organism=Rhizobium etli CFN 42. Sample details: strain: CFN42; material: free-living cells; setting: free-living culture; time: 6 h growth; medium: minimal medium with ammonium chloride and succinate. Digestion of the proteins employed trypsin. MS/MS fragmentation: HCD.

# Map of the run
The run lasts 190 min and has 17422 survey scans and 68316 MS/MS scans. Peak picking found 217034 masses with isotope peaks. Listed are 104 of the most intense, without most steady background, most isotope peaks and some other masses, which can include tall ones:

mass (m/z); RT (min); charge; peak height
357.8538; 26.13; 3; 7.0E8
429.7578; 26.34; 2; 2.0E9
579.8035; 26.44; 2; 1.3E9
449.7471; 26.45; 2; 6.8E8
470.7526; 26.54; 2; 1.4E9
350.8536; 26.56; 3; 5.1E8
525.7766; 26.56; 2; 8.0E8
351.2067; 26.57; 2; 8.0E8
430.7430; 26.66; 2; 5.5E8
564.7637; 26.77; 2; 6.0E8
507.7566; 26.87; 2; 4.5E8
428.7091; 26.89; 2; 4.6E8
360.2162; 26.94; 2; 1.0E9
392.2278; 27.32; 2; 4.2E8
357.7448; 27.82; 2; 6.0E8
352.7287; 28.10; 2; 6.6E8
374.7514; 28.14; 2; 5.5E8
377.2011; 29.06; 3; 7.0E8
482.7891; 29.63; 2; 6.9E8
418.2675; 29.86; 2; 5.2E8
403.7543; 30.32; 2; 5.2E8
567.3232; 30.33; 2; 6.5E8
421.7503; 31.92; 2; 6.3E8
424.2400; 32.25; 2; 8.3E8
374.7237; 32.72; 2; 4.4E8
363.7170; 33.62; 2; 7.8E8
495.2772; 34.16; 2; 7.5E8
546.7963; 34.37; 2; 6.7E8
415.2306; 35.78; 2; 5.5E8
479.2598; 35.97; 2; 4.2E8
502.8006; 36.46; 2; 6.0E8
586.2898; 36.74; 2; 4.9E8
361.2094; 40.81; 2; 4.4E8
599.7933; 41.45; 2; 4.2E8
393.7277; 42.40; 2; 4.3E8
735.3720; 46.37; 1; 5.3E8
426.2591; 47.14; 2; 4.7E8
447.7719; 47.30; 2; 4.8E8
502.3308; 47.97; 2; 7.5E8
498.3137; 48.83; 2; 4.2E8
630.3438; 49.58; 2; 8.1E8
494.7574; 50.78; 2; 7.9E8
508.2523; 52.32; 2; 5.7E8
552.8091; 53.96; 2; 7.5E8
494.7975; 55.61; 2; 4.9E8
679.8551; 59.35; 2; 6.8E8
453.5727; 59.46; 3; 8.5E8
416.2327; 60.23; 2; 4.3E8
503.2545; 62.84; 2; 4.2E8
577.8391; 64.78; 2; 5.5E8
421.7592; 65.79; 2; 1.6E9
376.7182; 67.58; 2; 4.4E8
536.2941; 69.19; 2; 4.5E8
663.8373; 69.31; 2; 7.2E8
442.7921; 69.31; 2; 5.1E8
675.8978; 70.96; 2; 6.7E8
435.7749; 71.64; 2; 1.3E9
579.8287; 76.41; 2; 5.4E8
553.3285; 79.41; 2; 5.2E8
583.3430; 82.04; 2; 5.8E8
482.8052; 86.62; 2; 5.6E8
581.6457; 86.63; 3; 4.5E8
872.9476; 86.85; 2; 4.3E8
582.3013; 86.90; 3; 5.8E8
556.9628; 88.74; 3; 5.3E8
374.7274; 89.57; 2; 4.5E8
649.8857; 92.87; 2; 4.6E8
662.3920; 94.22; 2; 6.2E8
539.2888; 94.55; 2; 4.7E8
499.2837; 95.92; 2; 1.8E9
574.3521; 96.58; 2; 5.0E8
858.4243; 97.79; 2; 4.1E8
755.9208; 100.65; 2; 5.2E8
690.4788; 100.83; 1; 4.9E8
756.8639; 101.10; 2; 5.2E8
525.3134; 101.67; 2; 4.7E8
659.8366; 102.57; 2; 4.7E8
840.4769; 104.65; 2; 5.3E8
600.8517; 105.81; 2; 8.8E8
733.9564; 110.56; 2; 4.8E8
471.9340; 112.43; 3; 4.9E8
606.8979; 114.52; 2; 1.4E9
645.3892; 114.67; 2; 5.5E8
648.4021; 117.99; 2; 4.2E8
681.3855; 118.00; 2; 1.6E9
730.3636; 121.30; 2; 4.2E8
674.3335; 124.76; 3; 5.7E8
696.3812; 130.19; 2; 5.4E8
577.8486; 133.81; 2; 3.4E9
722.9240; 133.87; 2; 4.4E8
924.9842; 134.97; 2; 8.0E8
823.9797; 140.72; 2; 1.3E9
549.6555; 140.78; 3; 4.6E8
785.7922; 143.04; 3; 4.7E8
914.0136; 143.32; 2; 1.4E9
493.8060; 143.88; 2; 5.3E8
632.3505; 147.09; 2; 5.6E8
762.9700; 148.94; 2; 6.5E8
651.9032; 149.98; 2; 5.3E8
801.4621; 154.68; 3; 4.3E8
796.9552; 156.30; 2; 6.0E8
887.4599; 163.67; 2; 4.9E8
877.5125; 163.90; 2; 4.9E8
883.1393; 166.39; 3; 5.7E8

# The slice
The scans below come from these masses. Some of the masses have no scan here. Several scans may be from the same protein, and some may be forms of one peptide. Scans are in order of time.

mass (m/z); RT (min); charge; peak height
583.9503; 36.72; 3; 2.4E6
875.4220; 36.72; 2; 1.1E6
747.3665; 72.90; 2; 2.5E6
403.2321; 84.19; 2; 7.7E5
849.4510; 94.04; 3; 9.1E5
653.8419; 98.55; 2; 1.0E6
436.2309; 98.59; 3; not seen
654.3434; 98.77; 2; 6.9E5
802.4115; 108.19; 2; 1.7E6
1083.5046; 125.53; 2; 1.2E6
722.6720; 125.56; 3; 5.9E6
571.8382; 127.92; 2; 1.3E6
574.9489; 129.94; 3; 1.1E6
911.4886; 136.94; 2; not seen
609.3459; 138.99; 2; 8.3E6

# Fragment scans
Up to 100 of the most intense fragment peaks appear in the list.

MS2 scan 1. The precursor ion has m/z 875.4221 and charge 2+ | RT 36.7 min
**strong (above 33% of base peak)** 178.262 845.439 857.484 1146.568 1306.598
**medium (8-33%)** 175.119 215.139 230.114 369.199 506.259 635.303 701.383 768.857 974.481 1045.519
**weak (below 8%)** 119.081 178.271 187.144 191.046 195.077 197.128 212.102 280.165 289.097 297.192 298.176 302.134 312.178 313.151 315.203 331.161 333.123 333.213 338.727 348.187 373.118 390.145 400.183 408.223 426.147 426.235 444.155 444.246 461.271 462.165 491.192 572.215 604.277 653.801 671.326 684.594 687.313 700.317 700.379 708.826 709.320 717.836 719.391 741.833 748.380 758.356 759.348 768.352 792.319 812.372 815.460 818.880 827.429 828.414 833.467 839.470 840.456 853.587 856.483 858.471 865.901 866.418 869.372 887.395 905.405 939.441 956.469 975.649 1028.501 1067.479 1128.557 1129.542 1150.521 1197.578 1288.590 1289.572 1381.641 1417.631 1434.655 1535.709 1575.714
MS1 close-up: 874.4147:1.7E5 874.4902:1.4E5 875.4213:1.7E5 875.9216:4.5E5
Interpretation: LTTQC[+57.0215]TAEPIEHGHR
Confidence: confident
What each peak is: 175.119 y(1), 187.144 a(2), 197.128 b(2)-H2O, 212.102 internal-TQ-H2O, 215.139 b(2), 230.114 internal-TQ, 289.097 internal-QC[+57.0215], 298.176 b(3)-H2O, 302.134 internal-TAE, 312.178 y(2), 313.151 internal-TTQ-H2O, 331.161 internal-TTQ, 333.123 internal-C[+57.0215]TA, 369.199 y(3), 390.145 internal-TQC[+57.0215], 426.235 b(4)-H2O, 444.246 b(4), 462.165 internal-C[+57.0215]TAE, 491.192 internal-TTQC[+57.0215], 506.259 y(4), 604.277 b(5), 635.303 y(5), 653.801 y(11) 2+, 671.326 internal-PIEHGH, 687.313 b(6)-H2O, 708.826 y(12)-H2O 2+, 709.320 y(12)-NH3 2+, 717.836 y(12) 2+, 748.380 y(6), 758.356 b(7)-H2O, 768.352 y(13) 2+, 768.857 y(13) 2+ isotope, 818.880 y(14) 2+, 827.429 y(7)-H2O, 828.414 y(7)-NH3, 845.439 y(7), 866.418 precursor-H2O 2+, 887.395 b(8)-H2O, 905.405 b(8), 956.469 y(8)-H2O, 974.481 y(8), 1028.501 y(9)-NH3, 1045.519 y(9), 1128.557 y(10)-H2O, 1129.542 y(10)-NH3, 1146.568 y(10), 1288.590 y(11)-H2O, 1289.572 y(11)-NH3, 1306.598 y(11), 1381.641 b(12), 1417.631 y(12)-NH3, 1434.655 y(12), 1535.709 y(13), 1575.714 b(14)

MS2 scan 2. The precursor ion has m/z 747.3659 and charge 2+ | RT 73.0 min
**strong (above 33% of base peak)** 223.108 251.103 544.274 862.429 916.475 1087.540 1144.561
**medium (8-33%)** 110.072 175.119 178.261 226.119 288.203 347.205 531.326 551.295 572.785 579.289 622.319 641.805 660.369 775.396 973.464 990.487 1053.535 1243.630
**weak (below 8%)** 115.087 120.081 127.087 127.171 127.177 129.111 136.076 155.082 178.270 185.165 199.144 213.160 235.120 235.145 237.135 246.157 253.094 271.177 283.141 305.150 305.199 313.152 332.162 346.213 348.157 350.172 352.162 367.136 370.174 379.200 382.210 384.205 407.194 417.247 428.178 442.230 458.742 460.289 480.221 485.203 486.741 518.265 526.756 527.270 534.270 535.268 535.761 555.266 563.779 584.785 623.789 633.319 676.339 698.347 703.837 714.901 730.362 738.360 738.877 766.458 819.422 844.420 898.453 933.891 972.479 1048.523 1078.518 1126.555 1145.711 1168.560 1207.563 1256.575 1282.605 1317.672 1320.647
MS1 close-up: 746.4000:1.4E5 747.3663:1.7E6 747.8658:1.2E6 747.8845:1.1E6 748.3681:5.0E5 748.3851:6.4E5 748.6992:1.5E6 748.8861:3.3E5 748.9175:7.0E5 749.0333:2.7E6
Interpretation: SYVGPQSDEAITAR
Confidence: confident
What each peak is: 127.087 internal-GP-CO, 136.076 imm. Y, 155.082 internal-GP, 175.119 y(1), 223.108 a(2), 226.119 internal-PQ, 246.157 y(2), 251.103 b(2), 283.141 internal-GPQ, 313.152 internal-PQS, 332.162 b(3)-H2O, 347.205 y(3), 350.172 b(3), 370.174 internal-GPQS, 379.200 y(7)-H2O 2+, 382.210 internal-VGPQ, 407.194 b(4), 428.178 internal-PQSD, 460.289 y(4), 486.741 y(9)-H2O 2+, 531.326 y(5), 535.268 y(10)-H2O 2+, 535.761 y(10)-NH3 2+, 544.274 y(10) 2+, 563.779 y(11)-H2O 2+, 572.785 y(11) 2+, 622.319 y(12) 2+, 660.369 y(6), 738.360 precursor-H2O 2+, 775.396 y(7), 844.420 y(8)-H2O, 862.429 y(8), 972.479 y(9)-H2O, 973.464 y(9)-NH3, 990.487 y(9), 1087.540 y(10), 1126.555 y(11)-H2O, 1144.561 y(11), 1243.630 y(12)
Likely also present: VLNDHPSVTDELR (2+, m/z 747.88): 213.160 b(2), 288.203 y(2), 417.247 y(3), 442.230 b(4), 579.289 b(5), 633.319 y(5), 676.339 b(6), 819.422 y(7), 916.475 y(8), 1053.535 y(9), 1078.518 b(10), 1168.560 y(10), 1207.563 b(11), 1282.605 y(11), 1320.647 b(12)

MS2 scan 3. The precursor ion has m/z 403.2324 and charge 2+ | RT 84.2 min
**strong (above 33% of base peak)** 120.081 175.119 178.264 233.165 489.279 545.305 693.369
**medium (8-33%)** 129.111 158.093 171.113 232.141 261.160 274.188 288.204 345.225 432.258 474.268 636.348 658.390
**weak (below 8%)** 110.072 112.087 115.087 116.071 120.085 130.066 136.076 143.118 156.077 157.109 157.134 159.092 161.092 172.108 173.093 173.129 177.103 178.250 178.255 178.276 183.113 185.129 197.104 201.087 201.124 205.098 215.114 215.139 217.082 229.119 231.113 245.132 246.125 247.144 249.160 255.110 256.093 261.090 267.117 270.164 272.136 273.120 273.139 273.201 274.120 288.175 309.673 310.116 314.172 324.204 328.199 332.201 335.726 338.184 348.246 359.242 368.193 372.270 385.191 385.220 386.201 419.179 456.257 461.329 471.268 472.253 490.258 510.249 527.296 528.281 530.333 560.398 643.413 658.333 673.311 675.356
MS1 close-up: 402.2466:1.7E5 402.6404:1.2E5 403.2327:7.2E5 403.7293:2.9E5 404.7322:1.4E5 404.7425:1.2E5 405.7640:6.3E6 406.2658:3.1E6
Interpretation: FLAELGR
Confidence: fairly confident
What each peak is: 112.087 imm. R-NH3, 120.081 imm. F, 143.118 internal-LG-CO, 157.109 y(1)-H2O, 157.134 internal-LA-CO, 158.093 y(1)-NH3, 171.113 internal-LG, 173.093 internal-AE-CO, 175.119 y(1), 185.129 internal-LA, 201.087 internal-AE, 215.114 y(2)-NH3, 232.141 y(2), 233.165 a(2), 261.160 b(2), 314.172 internal-LAE, 328.199 y(3)-NH3, 332.201 b(3), 345.225 y(3), 456.257 y(4)-H2O, 474.268 y(4), 527.296 y(5)-H2O, 528.281 y(5)-NH3, 545.305 y(5), 658.390 y(6)

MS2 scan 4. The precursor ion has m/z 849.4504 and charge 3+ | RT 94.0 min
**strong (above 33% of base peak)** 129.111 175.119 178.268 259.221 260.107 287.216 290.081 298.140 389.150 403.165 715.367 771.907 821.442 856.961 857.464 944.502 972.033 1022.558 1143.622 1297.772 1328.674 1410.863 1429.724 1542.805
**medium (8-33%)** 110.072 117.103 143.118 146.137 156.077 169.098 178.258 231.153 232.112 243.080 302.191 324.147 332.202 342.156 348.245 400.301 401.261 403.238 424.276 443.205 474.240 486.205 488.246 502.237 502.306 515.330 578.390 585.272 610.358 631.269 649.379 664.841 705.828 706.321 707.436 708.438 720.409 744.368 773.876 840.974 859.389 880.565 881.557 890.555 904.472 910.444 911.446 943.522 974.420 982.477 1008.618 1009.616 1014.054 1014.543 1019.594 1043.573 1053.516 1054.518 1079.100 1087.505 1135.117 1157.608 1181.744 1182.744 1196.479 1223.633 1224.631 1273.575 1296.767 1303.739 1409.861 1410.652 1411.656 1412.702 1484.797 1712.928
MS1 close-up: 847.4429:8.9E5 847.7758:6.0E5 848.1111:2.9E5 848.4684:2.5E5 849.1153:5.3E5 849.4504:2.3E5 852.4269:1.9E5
Interpretation: unassigned

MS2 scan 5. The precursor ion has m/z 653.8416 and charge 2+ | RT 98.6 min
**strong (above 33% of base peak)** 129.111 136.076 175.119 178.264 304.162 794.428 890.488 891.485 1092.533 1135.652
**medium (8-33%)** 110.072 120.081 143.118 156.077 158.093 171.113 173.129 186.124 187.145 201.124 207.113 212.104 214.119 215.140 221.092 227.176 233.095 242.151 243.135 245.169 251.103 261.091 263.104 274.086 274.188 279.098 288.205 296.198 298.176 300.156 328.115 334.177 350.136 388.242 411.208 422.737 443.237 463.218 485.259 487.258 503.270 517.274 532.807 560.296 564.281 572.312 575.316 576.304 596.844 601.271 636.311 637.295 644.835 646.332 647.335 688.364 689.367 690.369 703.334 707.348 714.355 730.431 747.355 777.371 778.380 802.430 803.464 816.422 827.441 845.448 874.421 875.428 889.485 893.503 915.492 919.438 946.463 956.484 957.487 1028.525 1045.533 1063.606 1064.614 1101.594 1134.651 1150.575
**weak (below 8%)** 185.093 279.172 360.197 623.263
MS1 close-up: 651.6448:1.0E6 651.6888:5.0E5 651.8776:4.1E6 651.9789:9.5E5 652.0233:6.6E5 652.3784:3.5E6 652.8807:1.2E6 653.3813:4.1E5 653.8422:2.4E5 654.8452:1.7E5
Interpretation: YGLELLDDGRR
Confidence: confident
What each peak is: 136.076 imm. Y, 158.093 y(1)-NH3, 175.119 y(1), 221.092 b(2), 300.156 internal-GLE, 334.177 b(3), 388.242 y(3), 422.737 y(7) 2+, 463.218 b(4), 485.259 y(4)-H2O, 487.258 y(8) 2+, 503.270 y(4), 572.312 y(10) 2+, 576.304 b(5), 601.271 y(5)-NH3, 644.835 precursor-H2O 2+, 714.355 y(6)-NH3, 827.441 y(7)-NH3, 919.438 b(8), 956.484 y(8)-NH3

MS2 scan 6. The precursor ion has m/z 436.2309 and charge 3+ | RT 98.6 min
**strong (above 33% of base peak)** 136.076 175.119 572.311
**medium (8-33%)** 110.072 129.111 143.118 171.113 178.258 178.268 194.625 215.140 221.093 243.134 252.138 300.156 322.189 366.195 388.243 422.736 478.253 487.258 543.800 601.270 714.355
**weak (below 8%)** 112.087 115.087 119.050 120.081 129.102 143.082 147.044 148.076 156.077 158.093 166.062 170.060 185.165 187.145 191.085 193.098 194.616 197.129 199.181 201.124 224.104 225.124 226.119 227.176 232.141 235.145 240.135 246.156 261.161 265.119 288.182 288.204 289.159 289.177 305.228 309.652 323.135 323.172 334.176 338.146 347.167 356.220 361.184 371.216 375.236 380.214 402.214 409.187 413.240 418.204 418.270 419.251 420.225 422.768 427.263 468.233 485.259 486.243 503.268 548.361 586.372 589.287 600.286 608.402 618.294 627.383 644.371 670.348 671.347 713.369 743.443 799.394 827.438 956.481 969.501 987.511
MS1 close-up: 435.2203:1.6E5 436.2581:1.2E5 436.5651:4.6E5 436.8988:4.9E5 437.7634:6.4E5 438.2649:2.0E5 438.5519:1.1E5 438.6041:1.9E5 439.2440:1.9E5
The same neutral mass as scan 5, at another charge and at about the same time. Recurring here: that scan's b(2), b(3), y(1), y(3), y(4), y(7) 2+, y(8) 2+ and y(10) 2+.
Interpretation: YGLELLDDGRR
Confidence: confident
What each peak is: 112.087 imm. R-NH3, 136.076 imm. Y, 143.118 internal-GL-CO, 158.093 y(1)-NH3, 171.113 internal-GL, 175.119 y(1), 193.098 a(2), 194.625 y(3) 2+, 199.181 internal-LL-CO, 221.093 b(2), 227.176 internal-LL, 243.134 y(4)-H2O 2+, 252.138 y(4) 2+, 300.156 internal-GLE, 309.652 y(5) 2+, 334.176 b(3), 356.220 internal-LEL, 366.195 y(6) 2+, 371.216 y(3)-NH3, 388.243 y(3), 413.240 internal-GLEL, 422.736 y(7) 2+, 478.253 y(8)-H2O 2+, 485.259 y(4)-H2O, 486.243 y(4)-NH3, 487.258 y(8) 2+, 503.268 y(4), 543.800 y(9) 2+, 572.311 y(10) 2+, 600.286 y(5)-H2O, 601.270 y(5)-NH3, 618.294 y(5), 713.369 y(6)-H2O, 714.355 y(6)-NH3, 827.438 y(7)-NH3, 956.481 y(8)-NH3

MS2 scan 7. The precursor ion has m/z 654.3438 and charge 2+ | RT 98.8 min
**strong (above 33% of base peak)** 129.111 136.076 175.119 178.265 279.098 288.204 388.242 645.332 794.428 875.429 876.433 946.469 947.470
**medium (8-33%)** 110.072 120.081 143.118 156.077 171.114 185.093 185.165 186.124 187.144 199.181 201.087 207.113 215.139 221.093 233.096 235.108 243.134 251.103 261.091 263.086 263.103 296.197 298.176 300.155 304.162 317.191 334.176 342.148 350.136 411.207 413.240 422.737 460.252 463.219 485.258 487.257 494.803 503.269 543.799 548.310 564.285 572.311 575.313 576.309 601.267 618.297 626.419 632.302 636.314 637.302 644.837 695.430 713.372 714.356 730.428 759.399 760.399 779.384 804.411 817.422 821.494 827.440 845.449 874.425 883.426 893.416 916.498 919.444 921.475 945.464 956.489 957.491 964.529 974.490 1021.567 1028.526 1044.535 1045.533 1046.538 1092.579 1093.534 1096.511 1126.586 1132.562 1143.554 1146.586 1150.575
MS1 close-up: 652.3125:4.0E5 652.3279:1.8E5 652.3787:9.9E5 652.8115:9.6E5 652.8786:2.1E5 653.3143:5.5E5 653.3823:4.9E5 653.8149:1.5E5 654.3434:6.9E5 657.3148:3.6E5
Interpretation: YGLELLDDGRR with an M+1 precursor
Confidence: confident
What each peak is: 136.076 imm. Y, 175.119 y(1), 221.093 b(2), 300.155 internal-GLE, 334.176 b(3), 388.242 y(3), 413.240 internal-GLEL, 422.737 y(7) 2+, 463.219 b(4), 485.258 y(4)-H2O, 487.257 y(8) 2+, 503.269 y(4), 543.799 y(9) 2+, 548.310 a(5), 572.311 y(10) 2+, 576.309 b(5), 601.267 y(5)-NH3, 618.297 y(5), 644.837 precursor-H2O 2+, 645.332 precursor-NH3 2+, 713.372 y(6)-H2O, 714.356 y(6)-NH3, 804.411 b(7), 827.440 y(7)-NH3, 919.444 b(8), 956.489 y(8)-NH3, 957.491 y(8)-NH3 isotope, 1126.586 y(10)-NH3, 1132.562 b(10)

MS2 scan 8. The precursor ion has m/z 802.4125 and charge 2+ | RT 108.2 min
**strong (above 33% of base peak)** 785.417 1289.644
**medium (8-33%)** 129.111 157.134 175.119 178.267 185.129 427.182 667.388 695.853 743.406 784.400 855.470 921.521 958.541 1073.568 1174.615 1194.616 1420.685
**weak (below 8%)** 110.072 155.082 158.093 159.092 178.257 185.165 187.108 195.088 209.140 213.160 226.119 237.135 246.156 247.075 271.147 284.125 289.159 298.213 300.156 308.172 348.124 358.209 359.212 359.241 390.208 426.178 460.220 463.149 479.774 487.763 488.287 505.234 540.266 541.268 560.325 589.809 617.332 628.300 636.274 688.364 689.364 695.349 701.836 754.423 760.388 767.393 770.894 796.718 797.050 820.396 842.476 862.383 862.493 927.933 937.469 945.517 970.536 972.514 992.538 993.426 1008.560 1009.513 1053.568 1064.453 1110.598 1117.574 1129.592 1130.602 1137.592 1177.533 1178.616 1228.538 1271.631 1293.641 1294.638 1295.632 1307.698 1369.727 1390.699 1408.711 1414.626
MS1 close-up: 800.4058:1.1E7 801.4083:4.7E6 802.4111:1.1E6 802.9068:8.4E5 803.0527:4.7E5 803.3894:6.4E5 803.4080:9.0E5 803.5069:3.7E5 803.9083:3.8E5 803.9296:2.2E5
Interpretation: unknown

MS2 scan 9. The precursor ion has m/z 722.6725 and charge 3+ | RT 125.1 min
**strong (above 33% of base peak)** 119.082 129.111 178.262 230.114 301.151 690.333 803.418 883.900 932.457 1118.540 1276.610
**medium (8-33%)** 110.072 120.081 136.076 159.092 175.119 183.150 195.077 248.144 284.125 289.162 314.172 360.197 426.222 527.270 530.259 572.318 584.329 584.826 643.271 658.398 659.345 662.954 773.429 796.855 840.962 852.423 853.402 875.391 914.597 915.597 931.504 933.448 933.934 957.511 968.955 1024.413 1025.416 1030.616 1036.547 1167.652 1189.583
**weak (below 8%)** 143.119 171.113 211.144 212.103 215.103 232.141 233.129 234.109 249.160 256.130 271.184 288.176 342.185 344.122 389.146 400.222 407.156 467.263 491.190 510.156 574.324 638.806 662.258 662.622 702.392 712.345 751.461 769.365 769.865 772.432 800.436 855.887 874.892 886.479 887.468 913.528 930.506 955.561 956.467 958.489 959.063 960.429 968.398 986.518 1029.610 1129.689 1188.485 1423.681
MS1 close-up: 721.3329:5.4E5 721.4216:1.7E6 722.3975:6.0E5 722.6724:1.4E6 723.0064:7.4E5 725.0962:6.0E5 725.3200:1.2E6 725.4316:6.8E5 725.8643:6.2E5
Interpretation: TQAVGGDNFSAWEIYTHGGR
Confidence: confident
What each peak is: 110.072 imm. H, 120.081 imm. F, 136.076 imm. Y, 143.119 internal-AV-CO, 159.092 imm. W, 171.113 internal-AV, 175.119 y(1), 212.103 b(2)-H2O, 230.114 b(2), 232.141 y(2), 284.125 b(3)-NH3, 289.162 y(3), 301.151 b(3), 344.122 internal-GGDN, 400.222 b(4), 426.222 y(4), 527.270 y(5), 638.806 y(11) 2+, 690.333 y(6), 712.345 y(12) 2+, 769.365 y(13) 2+, 769.865 y(13) 2+ isotope, 803.418 y(7), 874.892 y(16)-H2O 2+, 875.391 y(16)-NH3 2+, 883.900 y(16) 2+, 932.457 y(8), 968.955 y(18) 2+, 1118.540 y(9), 1189.583 y(10), 1276.610 y(11), 1423.681 y(12)

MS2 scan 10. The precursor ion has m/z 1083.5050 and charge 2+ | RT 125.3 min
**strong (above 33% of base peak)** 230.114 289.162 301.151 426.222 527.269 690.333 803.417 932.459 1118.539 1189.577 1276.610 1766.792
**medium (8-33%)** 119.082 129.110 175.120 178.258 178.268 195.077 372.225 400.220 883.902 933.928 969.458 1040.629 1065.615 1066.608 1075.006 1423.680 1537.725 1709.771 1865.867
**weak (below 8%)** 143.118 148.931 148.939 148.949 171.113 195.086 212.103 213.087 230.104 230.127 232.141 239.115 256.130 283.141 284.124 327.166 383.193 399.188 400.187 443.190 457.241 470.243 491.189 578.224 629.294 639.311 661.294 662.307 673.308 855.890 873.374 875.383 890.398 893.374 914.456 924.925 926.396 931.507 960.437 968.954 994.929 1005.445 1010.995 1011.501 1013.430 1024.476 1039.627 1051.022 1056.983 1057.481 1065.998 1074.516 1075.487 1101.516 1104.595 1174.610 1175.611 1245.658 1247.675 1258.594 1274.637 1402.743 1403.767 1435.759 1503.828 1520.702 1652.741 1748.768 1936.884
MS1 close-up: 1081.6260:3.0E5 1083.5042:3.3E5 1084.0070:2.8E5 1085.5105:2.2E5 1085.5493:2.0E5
The same neutral mass as scan 9, in a different charge state and at about the same time. Recurring here: scan 9's y(7), y(8), y(9), y(10), y(11), y(12), y(16) 2+ and y(18) 2+.
Interpretation: TQAVGGDNFSAWEIYTHGGR
Confidence: confident
What each peak is: 143.118 internal-AV-CO, 171.113 internal-AV, 175.120 y(1), 195.086 internal-HG, 212.103 b(2)-H2O, 213.087 b(2)-NH3, 230.114 b(2), 232.141 y(2), 239.115 internal-TH, 283.141 b(3)-H2O, 284.124 b(3)-NH3, 289.162 y(3), 301.151 b(3), 372.225 a(4), 383.193 b(4)-NH3, 400.220 b(4), 426.222 y(4), 457.241 b(5), 527.269 y(5), 629.294 b(7), 673.308 y(6)-NH3, 690.333 y(6), 803.417 y(7), 873.374 b(9)-NH3, 875.383 y(16)-NH3 2+, 883.902 y(16) 2+, 890.398 b(9), 914.456 y(8)-H2O, 924.925 y(17)-NH3 2+, 932.459 y(8), 960.437 y(18)-NH3 2+, 968.954 y(18) 2+, 969.458 y(18) 2+ isotope, 1024.476 y(19)-NH3 2+, 1101.516 y(9)-NH3, 1118.539 y(9), 1189.577 y(10), 1258.594 y(11)-H2O, 1276.610 y(11), 1423.680 y(12), 1520.702 y(13)-NH3, 1537.725 y(13), 1652.741 y(14), 1709.771 y(15), 1748.768 y(16)-H2O, 1766.792 y(16), 1865.867 y(17), 1936.884 y(18)

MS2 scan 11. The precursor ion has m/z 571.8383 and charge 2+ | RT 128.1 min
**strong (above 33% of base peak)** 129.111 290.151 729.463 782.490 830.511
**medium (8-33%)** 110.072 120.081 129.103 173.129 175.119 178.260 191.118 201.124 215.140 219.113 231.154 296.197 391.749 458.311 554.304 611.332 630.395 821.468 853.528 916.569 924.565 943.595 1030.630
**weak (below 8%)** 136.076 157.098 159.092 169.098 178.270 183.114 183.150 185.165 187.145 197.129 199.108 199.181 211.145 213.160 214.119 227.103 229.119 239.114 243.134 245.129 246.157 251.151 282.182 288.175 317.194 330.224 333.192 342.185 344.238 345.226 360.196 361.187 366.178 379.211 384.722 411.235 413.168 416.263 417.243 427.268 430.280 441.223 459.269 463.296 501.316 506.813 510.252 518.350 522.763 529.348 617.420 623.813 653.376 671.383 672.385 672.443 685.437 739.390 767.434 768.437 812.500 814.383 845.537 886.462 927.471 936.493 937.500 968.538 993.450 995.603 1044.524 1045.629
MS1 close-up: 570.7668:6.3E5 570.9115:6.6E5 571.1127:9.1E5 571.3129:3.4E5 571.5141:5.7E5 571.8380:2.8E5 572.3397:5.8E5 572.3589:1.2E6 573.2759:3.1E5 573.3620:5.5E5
Interpretation: FAAAPLAALAAR
Confidence: confident
What each peak is: 120.081 imm. F, 175.119 y(1), 191.118 a(2), 214.119 internal-AAA, 219.113 b(2), 246.157 y(2), 282.182 internal-APL, 290.151 b(3), 317.194 y(3), 333.192 a(4), 361.187 b(4), 391.749 y(8) 2+, 427.268 y(9) 2+, 430.280 y(4), 501.316 y(5), 685.437 y(7), 782.490 y(8), 853.528 y(9), 924.565 y(10), 995.603 y(11)
Likely also present: LSLTGTIIVAR (2+, m/z 572.36): 201.124 b(2), 345.226 y(3), 458.311 y(4), 672.443 y(6), 729.463 y(7), 830.511 y(8), 943.595 y(9), 1030.630 y(10)

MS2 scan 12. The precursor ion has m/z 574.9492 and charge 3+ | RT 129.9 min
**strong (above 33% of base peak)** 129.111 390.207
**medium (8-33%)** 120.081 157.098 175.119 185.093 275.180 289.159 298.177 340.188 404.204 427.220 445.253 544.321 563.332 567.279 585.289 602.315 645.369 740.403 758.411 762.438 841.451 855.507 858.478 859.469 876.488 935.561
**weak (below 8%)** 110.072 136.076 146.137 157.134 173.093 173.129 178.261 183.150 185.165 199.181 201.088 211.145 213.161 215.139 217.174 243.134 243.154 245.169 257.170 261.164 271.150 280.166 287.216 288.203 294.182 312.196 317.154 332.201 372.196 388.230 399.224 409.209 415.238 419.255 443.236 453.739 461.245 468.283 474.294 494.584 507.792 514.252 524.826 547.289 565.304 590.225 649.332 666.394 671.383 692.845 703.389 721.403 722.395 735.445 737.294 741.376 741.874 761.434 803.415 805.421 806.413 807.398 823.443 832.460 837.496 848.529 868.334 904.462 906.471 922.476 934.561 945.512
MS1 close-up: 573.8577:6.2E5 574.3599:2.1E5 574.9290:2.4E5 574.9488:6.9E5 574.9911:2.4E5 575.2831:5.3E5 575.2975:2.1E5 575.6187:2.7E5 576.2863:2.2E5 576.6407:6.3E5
Interpretation: TAEQC[+57.0215]FMPLTVGGGVR
Confidence: fairly confident
What each peak is: 120.081 imm. F, 173.093 b(2), 175.119 y(1), 388.230 y(4), 419.255 y(9)-H2O 2+, 445.253 y(5), 544.321 y(6), 590.225 b(5), 645.369 y(7), 737.294 b(6), 837.496 y(9)-H2O, 855.507 y(9), 868.334 b(7)

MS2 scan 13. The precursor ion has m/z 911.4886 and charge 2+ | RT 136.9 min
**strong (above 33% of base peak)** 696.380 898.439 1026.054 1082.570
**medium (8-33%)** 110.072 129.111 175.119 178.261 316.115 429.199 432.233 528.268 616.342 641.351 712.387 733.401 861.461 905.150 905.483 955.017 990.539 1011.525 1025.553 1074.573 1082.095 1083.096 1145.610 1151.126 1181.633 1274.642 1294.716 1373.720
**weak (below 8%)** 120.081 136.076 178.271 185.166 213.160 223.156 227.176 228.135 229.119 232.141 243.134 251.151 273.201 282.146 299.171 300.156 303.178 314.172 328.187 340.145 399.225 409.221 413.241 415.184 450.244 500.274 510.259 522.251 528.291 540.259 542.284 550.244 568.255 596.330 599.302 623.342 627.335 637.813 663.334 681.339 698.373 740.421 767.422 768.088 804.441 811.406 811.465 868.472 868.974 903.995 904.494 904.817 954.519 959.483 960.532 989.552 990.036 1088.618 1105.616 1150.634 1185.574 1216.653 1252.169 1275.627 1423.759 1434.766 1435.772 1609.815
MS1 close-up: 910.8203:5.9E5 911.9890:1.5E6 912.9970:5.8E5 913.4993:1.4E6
Interpretation: LVDAELVAISDPAPGAAGR
Confidence: confident
What each peak is: 175.119 y(1), 185.166 a(2), 213.160 b(2), 232.141 y(2), 243.134 internal-EL, 303.178 y(3), 314.172 internal-AEL, 316.115 internal-DAE, 328.187 b(3), 399.225 b(4), 413.241 internal-AELV, 415.184 internal-VDAE, 429.199 internal-DAEL, 500.274 a(5), 510.259 b(5)-H2O, 528.268 b(5), 528.291 y(6), 623.342 b(6)-H2O, 641.351 b(6), 696.380 y(8), 712.387 y(15) 2+, 740.421 b(7), 811.406 y(9), 811.465 b(8), 898.439 y(10), 1011.525 y(11), 1082.570 y(12), 1181.633 y(13), 1294.716 y(14), 1423.759 y(15), 1609.815 y(17)

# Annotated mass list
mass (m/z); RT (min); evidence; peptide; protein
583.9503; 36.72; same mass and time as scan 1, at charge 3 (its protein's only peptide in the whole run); LTTQC[+57.0215]TAEPIEHGHR; Hypothetical conserved protein (Q2K5N2) (rests on one peptide)
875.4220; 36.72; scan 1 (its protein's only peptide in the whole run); LTTQC[+57.0215]TAEPIEHGHR; Hypothetical conserved protein (Q2K5N2) (rests on one peptide)
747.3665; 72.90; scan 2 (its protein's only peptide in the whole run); SYVGPQSDEAITAR; Hypothetical conserved protein (Q2KBD2) (rests on one peptide)
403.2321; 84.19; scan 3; FLAELGR; Probable adenylate cyclase protein (Q2K6T1)
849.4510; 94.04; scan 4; unknown; -
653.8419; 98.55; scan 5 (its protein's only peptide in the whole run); YGLELLDDGRR; stdB (rests on one peptide)
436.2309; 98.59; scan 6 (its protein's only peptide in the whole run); YGLELLDDGRR; stdB (rests on one peptide)
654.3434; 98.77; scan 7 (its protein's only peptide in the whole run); YGLELLDDGRR with an M+1 precursor; stdB (rests on one peptide)
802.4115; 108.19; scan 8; unknown; -
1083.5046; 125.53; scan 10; TQAVGGDNFSAWEIYTHGGR; hisF
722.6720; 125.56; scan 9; TQAVGGDNFSAWEIYTHGGR; hisF
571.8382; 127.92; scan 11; FAAAPLAALAAR; Probable adenylate cyclase protein (Q2K6T1)
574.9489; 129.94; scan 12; TAEQC[+57.0215]FMPLTVGGGVR; hisF
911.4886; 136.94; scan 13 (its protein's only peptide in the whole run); LVDAELVAISDPAPGAAGR; Myo-inositol dehydrogenase protein (Q2K7P9) (rests on one peptide)
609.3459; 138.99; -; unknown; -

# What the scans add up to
- Scans 3 and 11: 2 peptides of Probable adenylate cyclase protein (RHE_CH02684, Q2K6T1). These scans cover residues 23-29 and 133-144 of its 365 residues.
- Scans 9, 10 and 12: 2 peptides of Imidazole glycerol phosphate synthase subunit HisF (hisF, Q2KE61). These scans cover residues 70-85 and 137-156 of its 262 residues.